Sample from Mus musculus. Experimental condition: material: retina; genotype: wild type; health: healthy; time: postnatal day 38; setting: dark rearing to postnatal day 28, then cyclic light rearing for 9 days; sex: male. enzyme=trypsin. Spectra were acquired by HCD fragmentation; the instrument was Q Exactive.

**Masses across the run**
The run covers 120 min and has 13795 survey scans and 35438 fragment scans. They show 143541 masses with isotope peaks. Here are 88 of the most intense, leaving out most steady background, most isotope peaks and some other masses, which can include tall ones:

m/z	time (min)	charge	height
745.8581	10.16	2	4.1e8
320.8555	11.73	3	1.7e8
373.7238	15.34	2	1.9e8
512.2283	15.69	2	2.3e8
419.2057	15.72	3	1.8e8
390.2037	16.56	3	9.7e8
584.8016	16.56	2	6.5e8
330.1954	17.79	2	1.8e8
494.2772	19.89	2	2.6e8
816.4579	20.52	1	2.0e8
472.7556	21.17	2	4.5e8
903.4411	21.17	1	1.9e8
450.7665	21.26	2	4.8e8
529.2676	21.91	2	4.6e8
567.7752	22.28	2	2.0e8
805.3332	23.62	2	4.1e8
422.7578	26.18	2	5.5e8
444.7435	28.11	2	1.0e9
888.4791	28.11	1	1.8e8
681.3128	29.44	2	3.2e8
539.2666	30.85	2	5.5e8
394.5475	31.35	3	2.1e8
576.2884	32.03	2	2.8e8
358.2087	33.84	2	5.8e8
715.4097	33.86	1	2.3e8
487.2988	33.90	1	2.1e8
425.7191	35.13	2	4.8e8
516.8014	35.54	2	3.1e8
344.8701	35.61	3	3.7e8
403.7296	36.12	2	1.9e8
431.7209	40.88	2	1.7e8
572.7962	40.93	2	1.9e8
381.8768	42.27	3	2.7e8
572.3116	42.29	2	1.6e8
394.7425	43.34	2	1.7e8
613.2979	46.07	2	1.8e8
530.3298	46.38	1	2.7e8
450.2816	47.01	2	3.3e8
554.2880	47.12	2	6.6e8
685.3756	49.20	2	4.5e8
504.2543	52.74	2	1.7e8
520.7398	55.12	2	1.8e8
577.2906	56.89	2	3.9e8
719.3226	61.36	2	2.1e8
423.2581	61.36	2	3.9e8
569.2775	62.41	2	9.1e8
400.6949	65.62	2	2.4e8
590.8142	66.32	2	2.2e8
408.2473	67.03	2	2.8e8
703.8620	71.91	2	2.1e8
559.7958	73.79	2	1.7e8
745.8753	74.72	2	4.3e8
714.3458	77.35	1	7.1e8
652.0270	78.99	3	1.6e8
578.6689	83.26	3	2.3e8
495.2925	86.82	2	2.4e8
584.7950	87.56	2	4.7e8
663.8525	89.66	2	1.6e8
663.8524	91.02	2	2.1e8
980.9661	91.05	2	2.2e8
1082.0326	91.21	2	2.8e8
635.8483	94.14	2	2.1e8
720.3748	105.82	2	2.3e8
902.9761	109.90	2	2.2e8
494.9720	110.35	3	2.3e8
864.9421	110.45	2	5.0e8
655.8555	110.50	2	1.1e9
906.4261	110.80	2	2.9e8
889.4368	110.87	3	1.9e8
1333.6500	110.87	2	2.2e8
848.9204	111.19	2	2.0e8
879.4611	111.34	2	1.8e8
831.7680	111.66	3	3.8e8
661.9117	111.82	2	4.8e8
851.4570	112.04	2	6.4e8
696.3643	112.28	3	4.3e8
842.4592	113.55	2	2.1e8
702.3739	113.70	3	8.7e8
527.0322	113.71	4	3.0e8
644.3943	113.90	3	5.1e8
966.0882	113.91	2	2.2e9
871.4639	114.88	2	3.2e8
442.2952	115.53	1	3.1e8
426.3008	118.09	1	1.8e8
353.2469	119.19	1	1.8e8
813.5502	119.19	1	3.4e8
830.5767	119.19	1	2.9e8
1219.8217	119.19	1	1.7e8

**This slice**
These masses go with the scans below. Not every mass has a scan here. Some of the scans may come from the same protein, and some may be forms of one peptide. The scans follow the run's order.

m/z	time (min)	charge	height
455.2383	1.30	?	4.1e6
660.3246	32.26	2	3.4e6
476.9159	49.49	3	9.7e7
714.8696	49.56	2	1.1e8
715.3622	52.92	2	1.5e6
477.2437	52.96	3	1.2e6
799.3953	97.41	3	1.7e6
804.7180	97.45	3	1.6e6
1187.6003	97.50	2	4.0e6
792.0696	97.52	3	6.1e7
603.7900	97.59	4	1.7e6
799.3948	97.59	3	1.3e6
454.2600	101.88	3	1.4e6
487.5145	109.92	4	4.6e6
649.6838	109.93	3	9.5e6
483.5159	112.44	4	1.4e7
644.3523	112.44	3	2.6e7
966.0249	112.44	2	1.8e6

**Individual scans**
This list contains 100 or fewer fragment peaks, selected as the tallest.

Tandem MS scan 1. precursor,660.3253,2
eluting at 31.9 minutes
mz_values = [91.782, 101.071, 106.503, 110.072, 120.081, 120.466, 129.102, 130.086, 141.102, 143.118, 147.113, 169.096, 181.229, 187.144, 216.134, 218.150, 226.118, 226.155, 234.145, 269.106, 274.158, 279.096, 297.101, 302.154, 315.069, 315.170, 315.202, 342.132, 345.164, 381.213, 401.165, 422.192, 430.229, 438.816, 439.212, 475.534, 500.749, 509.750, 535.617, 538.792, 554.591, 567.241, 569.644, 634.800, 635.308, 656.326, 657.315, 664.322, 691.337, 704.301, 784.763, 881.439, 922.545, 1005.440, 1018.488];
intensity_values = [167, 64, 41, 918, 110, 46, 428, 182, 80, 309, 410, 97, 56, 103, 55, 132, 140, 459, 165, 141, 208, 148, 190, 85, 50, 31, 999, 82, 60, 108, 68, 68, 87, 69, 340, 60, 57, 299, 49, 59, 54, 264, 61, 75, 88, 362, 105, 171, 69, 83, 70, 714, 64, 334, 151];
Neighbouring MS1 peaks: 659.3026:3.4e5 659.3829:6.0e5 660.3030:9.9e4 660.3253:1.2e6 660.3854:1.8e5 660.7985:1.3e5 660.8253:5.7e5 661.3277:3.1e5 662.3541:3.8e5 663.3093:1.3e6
Peptide matches:
- (cam)-LMHPQPEDPAK [fair]
- LM(cam)HPQPEDPAK [speculative]
Source protein: S-arrestin (Sag, P20443), if the peptide is right
Labelled peaks under the best match:
101.07: imm. Q
110.07: imm. H
129.10: y1-H2O
130.09: y1-NH3
141.10: int PA-CO
143.12: a1
147.11: y1
169.10: int PA
218.15: y2
226.12: int PQ
269.11: int MH
274.16: a2
302.15: b2
315.20: y3
342.13: int PED
430.23: y4
439.21: b3
500.75: y9-H2O^2
509.75: y9^2
567.24: int PQPED
656.33: y6
664.32: b5
881.44: y8
1005.44: b8
1018.49: y9

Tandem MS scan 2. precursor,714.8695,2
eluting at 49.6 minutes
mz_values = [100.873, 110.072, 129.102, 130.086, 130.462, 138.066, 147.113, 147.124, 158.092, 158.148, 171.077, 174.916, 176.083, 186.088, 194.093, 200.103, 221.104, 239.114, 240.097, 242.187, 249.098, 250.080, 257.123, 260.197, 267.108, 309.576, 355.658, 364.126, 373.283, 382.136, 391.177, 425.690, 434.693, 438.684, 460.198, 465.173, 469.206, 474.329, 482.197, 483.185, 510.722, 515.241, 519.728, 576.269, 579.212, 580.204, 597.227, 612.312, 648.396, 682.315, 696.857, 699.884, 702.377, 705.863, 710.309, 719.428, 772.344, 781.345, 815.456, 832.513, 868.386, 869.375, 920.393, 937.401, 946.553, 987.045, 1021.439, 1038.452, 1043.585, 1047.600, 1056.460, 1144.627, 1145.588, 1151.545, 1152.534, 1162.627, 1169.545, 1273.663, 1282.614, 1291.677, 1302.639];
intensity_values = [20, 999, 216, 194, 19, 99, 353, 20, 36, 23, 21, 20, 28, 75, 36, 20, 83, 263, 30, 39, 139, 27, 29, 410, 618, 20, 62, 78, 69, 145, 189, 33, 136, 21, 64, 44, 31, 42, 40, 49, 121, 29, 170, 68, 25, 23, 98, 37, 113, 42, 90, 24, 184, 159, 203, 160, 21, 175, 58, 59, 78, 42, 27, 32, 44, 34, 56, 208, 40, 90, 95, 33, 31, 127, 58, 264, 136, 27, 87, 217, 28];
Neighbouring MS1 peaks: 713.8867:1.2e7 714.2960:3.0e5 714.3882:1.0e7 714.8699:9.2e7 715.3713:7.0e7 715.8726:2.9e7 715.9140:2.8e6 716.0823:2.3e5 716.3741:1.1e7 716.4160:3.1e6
Peptide matches:
- HEDTNLASSTIIK [firm]
Source protein: S-arrestin (Sag, P20443)
Labelled peaks:
110.07: imm. H
129.10: y1-H2O
130.09: y1-NH3
147.11: y1
239.11: a2
242.19: y2-H2O
249.10: b2-H2O
260.20: y2
267.11: b2
355.66: b6^2
364.13: b3-H2O
373.28: y3
382.14: b3
391.18: b7^2
425.69: b8-H2O^2
434.69: b8^2
465.17: b4-H2O
469.21: b9-H2O^2
474.33: y4
483.19: b4
519.73: b10-H2O^2
576.27: b11-H2O^2
579.21: b5-H2O
580.20: b5-NH3
597.23: b5
648.40: y6
682.32: a6
705.86: p-H2O^2
710.31: b6
719.43: y7
781.35: b7
832.51: y8
868.39: b8
937.40: b9-H2O
946.55: y9
1038.45: b10-H2O
1047.60: y10
1056.46: b10
1144.63: y11-H2O
1151.55: b11-H2O
1162.63: y11
1169.55: b11
1273.66: y12-H2O
1282.61: b12
1291.68: y12

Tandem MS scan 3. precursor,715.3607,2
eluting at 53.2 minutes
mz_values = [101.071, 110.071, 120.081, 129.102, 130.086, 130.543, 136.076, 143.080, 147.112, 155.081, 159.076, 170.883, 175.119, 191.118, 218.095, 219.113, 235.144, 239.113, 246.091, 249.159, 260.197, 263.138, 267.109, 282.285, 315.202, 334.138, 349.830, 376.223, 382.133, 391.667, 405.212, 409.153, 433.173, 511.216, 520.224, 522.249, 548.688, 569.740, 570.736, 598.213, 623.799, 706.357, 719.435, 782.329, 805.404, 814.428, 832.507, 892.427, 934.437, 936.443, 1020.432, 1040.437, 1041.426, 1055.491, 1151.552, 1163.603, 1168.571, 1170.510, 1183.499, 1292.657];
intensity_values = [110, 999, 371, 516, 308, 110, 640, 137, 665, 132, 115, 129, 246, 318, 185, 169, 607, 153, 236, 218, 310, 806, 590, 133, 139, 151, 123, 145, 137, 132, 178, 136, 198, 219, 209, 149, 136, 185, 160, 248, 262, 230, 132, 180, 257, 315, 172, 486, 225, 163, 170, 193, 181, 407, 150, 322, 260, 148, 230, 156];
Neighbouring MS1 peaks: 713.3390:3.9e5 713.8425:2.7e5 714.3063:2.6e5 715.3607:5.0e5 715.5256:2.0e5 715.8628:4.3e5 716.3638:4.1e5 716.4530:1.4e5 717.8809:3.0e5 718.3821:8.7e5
Compared with scan 2, the neutral mass is about 0.98 Da heavier. The peaks in common include scan 2's b2, b3, y1, y2, y7 and y8. Moved by the same mass, divided by the ion's charge: scan 2's b5 to 598.21, b7 to 782.33, b7^2 to 391.67, b11 to 1170.51, y11 to 1163.60.
Peptide matches:
- HEDTN(deam)LASSTIIK [firm]
Source protein: S-arrestin (Sag, P20443)
Labelled peaks:
110.07: imm. H
129.10: y1-H2O
130.09: y1-NH3
147.11: y1
239.11: a2
260.20: y2
267.11: b2
382.13: b3
391.67: b7^2
520.22: b10-H2O^2
598.21: b5
706.36: p-H2O^2
719.44: y7
782.33: b7
832.51: y8
1040.44: b10-NH3
1163.60: y11
1170.51: b11
1292.66: y12

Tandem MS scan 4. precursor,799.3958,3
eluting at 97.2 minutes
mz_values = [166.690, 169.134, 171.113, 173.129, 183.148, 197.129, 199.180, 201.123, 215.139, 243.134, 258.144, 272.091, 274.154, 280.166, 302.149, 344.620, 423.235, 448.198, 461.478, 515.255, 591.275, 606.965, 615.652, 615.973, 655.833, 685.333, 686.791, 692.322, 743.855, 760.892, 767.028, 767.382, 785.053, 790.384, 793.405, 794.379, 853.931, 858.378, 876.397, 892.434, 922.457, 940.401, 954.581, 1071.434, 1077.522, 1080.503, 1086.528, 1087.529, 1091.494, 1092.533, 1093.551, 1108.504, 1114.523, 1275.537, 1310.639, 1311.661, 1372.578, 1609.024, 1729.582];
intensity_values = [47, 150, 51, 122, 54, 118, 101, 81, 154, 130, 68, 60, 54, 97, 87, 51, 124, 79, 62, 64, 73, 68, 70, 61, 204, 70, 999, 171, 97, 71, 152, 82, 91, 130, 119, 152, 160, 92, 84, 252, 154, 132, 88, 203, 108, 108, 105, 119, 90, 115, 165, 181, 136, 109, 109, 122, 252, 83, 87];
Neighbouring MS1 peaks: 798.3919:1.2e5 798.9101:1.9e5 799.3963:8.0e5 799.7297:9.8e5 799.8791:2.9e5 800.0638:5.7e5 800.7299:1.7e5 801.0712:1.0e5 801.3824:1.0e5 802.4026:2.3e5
Peptide matches: no reliable match

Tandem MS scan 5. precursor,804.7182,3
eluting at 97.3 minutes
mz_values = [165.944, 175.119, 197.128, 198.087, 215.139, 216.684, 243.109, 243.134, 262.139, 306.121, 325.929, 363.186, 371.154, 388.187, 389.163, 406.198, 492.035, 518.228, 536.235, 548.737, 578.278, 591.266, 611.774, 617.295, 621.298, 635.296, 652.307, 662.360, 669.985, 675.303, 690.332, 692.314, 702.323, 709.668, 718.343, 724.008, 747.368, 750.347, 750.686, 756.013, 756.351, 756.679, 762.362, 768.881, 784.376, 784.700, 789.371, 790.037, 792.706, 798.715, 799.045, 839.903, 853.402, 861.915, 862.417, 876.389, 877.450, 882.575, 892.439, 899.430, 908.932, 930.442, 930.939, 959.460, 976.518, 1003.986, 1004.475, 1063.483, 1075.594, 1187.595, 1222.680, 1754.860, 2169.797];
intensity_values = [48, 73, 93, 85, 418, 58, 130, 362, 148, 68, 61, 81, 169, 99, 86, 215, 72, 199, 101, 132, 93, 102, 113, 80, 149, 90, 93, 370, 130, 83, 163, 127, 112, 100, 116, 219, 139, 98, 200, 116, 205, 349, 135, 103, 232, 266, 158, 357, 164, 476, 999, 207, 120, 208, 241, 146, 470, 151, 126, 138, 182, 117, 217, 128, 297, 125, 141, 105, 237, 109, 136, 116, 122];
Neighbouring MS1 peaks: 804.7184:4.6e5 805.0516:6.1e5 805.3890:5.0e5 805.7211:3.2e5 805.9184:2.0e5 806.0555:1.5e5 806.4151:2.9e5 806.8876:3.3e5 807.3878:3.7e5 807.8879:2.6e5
Peptide matches: unknown

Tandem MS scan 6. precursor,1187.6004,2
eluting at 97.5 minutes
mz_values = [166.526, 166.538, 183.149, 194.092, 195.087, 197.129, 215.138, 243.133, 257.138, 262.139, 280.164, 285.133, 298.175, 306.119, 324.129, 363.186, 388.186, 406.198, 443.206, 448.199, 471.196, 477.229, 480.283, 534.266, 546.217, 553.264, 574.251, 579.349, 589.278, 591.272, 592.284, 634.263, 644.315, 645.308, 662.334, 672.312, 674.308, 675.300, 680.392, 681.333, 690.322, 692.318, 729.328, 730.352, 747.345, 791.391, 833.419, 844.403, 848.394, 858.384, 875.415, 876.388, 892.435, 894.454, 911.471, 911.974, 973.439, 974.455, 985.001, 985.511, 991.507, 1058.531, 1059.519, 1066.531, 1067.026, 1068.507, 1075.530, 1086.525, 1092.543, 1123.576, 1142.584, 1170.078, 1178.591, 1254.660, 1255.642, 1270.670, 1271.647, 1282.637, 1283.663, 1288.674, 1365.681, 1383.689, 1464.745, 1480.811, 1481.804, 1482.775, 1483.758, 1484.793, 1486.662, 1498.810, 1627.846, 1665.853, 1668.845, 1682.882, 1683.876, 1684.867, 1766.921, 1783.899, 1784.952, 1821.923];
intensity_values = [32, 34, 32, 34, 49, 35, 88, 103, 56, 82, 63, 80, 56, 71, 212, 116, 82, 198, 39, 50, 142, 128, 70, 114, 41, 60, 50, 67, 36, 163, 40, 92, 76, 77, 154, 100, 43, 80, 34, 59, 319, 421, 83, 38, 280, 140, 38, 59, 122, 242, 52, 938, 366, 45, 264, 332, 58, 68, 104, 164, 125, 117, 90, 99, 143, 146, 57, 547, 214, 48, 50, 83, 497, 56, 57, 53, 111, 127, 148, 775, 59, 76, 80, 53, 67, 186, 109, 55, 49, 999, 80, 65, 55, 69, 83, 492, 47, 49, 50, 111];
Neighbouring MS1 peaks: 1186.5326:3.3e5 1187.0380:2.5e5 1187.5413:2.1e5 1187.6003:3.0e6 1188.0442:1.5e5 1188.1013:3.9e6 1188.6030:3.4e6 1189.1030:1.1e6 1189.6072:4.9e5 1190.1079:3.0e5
Peptide matches:
- EIYFHGEPIPVTVTVTNNTDK [firm]
Source protein: S-arrestin (Sag, P20443)
Labelled peaks:
195.09: int HG
197.13: int PV
215.14: a2
243.13: b2
257.14: int FH-CO
262.14: y2
280.16: int PVT-H2O
285.13: int FH
298.18: int PVT
306.12: int HGE-H2O
324.13: int HGE
363.19: y3
388.19: b3-H2O
406.20: b3
448.20: int YFH
471.20: int FHGE
477.23: y4
553.26: b4
574.25: y5-NH3
591.27: y5
592.28: b10^2
672.31: b5-H2O
674.31: y6-H2O
675.30: y6-NH3
690.32: b5
692.32: y6
729.33: b6-H2O
747.35: b6
791.39: y7
848.39: a7
858.38: b7-H2O
875.42: y8-NH3
876.39: b7
892.44: y8
911.47: y17^2
911.97: y17^2 iso1
973.44: b8
985.00: y18^2
985.51: y18^2 iso1
991.51: y9
1058.53: a9
1066.53: y19^2
1067.03: y19^2 iso1
1068.51: b9-H2O
1075.53: y10-NH3
1086.53: b9
1092.54: y10
1178.59: p-H2O^2
1270.67: y12-H2O
1271.65: y12-NH3
1282.64: b11
1288.67: y12
1365.68: b12-H2O
1383.69: b12
1464.75: b13-H2O
1480.81: y14-H2O
1481.80: y14-H2O iso1
1482.78: b13
1498.81: y14
1627.85: y15
1682.88: b15
1683.88: b15 iso1
1684.87: y16
1783.90: b16
1821.92: y17

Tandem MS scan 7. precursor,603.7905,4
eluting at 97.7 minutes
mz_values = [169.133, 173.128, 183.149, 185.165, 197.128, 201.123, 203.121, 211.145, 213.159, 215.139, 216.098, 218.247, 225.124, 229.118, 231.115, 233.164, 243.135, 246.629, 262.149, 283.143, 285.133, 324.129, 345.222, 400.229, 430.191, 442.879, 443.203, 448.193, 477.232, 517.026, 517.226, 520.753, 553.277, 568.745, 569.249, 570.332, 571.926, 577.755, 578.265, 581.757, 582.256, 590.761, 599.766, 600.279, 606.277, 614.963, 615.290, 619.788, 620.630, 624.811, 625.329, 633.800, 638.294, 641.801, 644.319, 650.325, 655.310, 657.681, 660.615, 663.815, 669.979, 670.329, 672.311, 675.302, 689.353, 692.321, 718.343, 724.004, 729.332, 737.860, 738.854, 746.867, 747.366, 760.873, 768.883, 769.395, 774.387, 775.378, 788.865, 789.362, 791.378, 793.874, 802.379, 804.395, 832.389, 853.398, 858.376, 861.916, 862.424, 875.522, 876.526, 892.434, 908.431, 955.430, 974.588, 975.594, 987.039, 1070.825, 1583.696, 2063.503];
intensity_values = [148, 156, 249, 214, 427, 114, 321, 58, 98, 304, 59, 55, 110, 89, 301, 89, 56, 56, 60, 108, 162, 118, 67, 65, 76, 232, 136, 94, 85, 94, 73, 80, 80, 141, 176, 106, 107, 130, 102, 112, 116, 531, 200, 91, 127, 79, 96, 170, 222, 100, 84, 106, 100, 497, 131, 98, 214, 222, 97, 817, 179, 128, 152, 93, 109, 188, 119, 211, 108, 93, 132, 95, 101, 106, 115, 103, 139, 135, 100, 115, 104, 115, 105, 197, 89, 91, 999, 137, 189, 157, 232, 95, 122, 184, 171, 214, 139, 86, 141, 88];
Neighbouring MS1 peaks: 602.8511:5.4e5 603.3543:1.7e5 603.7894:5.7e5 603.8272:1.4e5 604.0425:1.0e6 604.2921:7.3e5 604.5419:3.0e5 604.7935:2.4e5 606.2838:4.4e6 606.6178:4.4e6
Peptide matches: unknown

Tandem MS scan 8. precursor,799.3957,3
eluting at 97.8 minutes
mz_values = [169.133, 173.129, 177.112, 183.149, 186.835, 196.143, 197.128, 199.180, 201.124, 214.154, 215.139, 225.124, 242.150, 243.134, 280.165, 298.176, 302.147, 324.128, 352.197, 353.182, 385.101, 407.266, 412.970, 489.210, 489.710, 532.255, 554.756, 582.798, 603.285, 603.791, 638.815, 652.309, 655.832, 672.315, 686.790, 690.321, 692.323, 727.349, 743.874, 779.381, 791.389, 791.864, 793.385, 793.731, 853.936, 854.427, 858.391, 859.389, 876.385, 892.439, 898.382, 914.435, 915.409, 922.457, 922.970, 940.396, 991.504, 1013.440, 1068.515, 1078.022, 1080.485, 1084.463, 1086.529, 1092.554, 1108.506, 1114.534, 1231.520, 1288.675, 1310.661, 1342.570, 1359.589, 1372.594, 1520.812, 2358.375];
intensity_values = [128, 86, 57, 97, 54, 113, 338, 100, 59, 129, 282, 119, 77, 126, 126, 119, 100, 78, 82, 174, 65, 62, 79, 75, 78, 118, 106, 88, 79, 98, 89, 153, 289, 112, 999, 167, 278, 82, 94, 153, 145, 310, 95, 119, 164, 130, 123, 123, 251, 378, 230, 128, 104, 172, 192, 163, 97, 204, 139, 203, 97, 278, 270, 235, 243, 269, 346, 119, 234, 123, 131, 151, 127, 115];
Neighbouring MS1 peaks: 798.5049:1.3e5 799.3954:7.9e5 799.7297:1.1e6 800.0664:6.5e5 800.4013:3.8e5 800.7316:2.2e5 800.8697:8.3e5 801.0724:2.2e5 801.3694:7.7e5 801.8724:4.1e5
Compared with scan 6, the neutral mass is about 21.98 Da heavier. The peaks in common include that scan's b2, b5, y6, y7, y8, y9, y10 and y12. Moved by the same mass, divided by the ion's charge: that scan's b7 to 898.38, b9 to 1108.51, b10^2 to 603.29, y17^2 to 922.46.
Peptide matches:
- EIYFHGEPIPVTVTVTNNTDK and a sodium ion in place of a proton (+21.982 Da), position not fixed by the fragments [good]
Source protein: S-arrestin (Sag, P20443)
Labelled peaks:
215.14: a2
225.12: b2-H2O
243.13: b2
280.17: int PVT-H2O
298.18: int PVT
407.27: int PIPV
489.21: b8-H2O^2
489.71: b8-H2O^2 iso1
554.76: b9^2
603.29: b10^2
603.79: b10^2 iso1
672.32: b5-H2O
690.32: b5
692.32: y6
743.87: b13-H2O^2
791.39: y7
793.39: p-H2O^3
793.73: p-NH3^3
853.94: y16^2
892.44: y8
898.38: b7
922.46: y17^2
991.50: y9
1068.52: y19-H2O^2
1092.55: y10
1108.51: b9
1288.68: y12

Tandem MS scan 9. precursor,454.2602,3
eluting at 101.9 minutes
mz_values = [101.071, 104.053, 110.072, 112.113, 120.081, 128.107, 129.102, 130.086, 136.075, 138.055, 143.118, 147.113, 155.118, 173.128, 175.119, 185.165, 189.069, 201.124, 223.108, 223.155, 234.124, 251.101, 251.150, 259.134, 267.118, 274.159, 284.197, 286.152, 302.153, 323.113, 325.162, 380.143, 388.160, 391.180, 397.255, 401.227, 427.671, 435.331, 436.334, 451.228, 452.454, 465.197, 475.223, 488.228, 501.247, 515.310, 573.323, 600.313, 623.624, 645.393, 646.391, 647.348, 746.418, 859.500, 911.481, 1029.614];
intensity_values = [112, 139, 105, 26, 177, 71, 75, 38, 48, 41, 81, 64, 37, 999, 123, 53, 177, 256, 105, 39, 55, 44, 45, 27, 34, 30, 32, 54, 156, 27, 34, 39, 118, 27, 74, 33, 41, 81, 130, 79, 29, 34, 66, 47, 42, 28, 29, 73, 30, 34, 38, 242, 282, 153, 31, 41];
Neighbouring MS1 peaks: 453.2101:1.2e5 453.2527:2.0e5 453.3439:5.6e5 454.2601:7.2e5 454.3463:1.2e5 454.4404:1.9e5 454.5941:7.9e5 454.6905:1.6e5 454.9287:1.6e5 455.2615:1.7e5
Peptide matches:
- TVMGILVSYHIK [firm]
Source protein: S-arrestin (Sag, P20443)
Labelled peaks:
104.05: imm. M
110.07: imm. H
129.10: y1-H2O
130.09: y1-NH3
136.08: imm. Y
147.11: y1
173.13: a2
189.07: int MG
201.12: b2
223.11: int SY-CO
223.16: int HI-CO
251.10: int SY
251.15: int HI
284.20: int GIL
302.15: int MGI
388.16: int SYH
397.26: y3
501.25: int SYHI
515.31: y9^2
647.35: y5
746.42: y6
859.50: y7
1029.61: y9

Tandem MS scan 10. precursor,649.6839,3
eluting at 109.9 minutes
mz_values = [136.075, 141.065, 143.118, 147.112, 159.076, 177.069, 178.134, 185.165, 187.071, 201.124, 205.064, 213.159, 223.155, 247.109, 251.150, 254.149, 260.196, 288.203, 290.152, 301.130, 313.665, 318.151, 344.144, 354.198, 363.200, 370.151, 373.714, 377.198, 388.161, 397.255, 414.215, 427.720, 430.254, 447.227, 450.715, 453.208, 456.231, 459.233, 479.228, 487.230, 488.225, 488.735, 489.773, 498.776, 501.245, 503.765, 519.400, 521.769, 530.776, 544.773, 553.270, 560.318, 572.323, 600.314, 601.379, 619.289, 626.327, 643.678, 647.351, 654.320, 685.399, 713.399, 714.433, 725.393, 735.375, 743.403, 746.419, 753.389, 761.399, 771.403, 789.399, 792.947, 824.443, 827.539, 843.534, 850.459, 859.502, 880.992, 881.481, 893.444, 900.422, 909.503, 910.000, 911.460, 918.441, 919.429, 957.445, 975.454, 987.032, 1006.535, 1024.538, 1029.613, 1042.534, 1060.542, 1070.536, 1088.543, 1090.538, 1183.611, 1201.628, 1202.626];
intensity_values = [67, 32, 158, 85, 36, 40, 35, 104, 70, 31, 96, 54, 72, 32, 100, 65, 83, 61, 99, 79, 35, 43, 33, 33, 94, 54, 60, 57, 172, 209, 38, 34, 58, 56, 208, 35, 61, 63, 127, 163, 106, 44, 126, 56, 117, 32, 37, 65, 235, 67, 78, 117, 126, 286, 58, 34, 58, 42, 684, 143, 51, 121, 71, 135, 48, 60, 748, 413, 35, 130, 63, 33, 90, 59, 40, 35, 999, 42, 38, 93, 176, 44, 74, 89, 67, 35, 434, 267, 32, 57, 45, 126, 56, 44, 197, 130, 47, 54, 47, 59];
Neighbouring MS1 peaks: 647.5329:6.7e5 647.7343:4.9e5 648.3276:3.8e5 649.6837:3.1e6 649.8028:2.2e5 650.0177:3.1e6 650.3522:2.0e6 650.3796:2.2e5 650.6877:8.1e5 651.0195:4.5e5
Relative to scan 9, the neutral mass is about 586.27 Da heavier. The peaks in common include that scan's y1, y3, y5, y6, y7 and y9.
Peptide matches:
- EGIDRTVM(ox)GILVSYHIK [firm]
Source protein: S-arrestin (Sag, P20443)
Labelled peaks:
136.08: imm. Y
147.11: y1
159.08: a2
177.07: int M(ox)G-CO
185.17: int LV-CO
187.07: b2
201.12: int TV
205.06: int M(ox)G
213.16: int LV
223.16: int HI-CO
247.11: int VM(ox)
251.15: int HI
260.20: y2
301.13: int YH
370.15: int SYH-H2O
373.71: y6^2
377.20: b7-H2O^2
388.16: int SYH
397.26: y3
414.22: int YHI
430.25: y7^2
450.72: b8-H2O^2
479.23: b9-H2O^2
487.23: int VSYH
501.25: int SYHI
544.77: b10^2
553.27: b5-H2O
560.32: y4
643.68: p-H2O^3
647.35: y5
654.32: b6-H2O
743.40: a7
746.42: y6
753.39: b7-H2O
771.40: b7
824.44: y14^2
859.50: y7
880.99: y15^2
900.42: b8-H2O
909.50: y16^2
910.00: y16^2 iso1
911.46: b9-CH4SO
918.44: b8
957.45: b9-H2O
975.45: b9
1024.54: b10-CH4SO
1029.61: y9
1060.54: a10
1070.54: b10-H2O
1088.54: b10
1183.61: b11-H2O
1201.63: b11
1202.63: b11 iso1

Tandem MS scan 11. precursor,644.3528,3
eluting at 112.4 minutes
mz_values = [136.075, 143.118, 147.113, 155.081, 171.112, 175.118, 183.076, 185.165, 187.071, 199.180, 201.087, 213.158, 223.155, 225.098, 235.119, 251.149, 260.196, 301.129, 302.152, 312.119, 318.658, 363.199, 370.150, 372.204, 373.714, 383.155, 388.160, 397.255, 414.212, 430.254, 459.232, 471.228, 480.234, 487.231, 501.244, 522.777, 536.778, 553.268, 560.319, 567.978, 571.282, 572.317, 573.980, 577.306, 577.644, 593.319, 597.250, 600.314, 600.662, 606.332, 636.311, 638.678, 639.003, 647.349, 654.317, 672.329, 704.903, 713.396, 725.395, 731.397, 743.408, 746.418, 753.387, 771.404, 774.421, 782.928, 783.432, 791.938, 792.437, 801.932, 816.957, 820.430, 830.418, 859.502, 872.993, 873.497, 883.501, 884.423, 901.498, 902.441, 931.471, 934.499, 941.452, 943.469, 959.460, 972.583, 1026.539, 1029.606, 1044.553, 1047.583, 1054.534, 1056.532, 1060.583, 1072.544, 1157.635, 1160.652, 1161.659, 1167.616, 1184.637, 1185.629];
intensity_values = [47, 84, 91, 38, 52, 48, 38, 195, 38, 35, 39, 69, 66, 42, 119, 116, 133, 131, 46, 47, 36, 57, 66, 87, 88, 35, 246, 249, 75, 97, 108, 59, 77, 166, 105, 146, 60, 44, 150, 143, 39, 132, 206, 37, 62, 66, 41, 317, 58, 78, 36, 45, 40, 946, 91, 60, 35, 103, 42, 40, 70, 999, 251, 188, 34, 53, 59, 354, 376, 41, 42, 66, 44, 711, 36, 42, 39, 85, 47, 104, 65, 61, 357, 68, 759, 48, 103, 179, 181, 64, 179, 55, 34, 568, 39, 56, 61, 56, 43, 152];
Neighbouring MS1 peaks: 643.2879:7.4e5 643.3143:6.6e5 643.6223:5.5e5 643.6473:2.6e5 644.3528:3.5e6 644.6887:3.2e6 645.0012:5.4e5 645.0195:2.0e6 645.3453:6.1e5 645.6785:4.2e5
Relative to scan 10, the neutral mass is about 15.99 Da lighter. Shared peaks include that scan's y3, y4, y5, y6, y6^2, y7, y7^2 and y9. Shifted by that mass, divided by the ion's charge: scan 10's b8 to 902.44, b9 to 959.46, b10 to 1072.54, b10^2 to 536.78, b11 to 1185.63.
Peptide matches:
- EGIDRTVMGILVSYHIK [firm]
Source protein: S-arrestin (Sag, P20443)
Labelled peaks:
136.08: imm. Y
143.12: int GI-CO
147.11: y1
171.11: int GI
185.17: int LV-CO
187.07: b2
213.16: int LV
223.16: int HI-CO
251.15: int HI
260.20: y2
301.13: int YH
302.15: int MGI
370.15: int SYH-H2O
373.71: y6^2
388.16: int SYH
397.26: y3
414.21: int YHI
430.25: y7^2
471.23: b9-H2O^2
480.23: b9^2
487.23: int VSYH
501.24: int SYHI
536.78: b10^2
553.27: b5-H2O
560.32: y4
571.28: b5
572.32: y10-NH3^2
593.32: b11^2
638.68: p-NH3^3
647.35: y5
654.32: b6-H2O
672.33: b6
743.41: a7
746.42: y6
753.39: b7-H2O
771.40: b7
859.50: y7
872.99: y15^2
873.50: y15^2 iso1
884.42: b8-H2O
901.50: y16^2
902.44: b8
931.47: a9
941.45: b9-H2O
959.46: b9
972.58: y8
1029.61: y9
1044.55: a10
1054.53: b10-H2O
1072.54: b10
1157.64: a11
1160.65: y10
1161.66: y10 iso1
1167.62: b11-H2O
1185.63: b11

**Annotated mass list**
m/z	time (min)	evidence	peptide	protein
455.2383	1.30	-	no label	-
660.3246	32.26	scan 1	(cam)-LMHPQPEDPAK (uncertain)	Sag, if the peptide is right
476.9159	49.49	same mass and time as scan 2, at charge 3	HEDTNLASSTIIK	Sag
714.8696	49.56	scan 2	HEDTNLASSTIIK	Sag
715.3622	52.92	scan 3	HEDTN(deam)LASSTIIK	Sag
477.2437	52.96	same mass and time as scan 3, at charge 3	HEDTN(deam)LASSTIIK	Sag
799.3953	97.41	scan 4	no label	-
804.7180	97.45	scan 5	no label	-
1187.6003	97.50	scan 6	EIYFHGEPIPVTVTVTNNTDK	Sag
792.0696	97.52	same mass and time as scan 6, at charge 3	EIYFHGEPIPVTVTVTNNTDK	Sag
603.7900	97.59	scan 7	no label	-
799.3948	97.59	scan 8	EIYFHGEPIPVTVTVTNNTDK plus a sodium ion in place of a proton (+21.982 Da), site not determined	Sag
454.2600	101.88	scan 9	TVMGILVSYHIK	Sag
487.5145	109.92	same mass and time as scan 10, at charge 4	EGIDRTVM(ox)GILVSYHIK	Sag
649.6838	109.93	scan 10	EGIDRTVM(ox)GILVSYHIK	Sag
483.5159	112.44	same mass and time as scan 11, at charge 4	EGIDRTVMGILVSYHIK	Sag
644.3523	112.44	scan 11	EGIDRTVMGILVSYHIK	Sag
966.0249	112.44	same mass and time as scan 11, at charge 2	EGIDRTVMGILVSYHIK	Sag

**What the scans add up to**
- Scans 2, 3, 6, 8, 9, 10 and 11: 4 peptides of S-arrestin (Sag, P20443). These scans cover residues 213-233 and 302-331 of its 403 residues. Scan 1 may belong here too.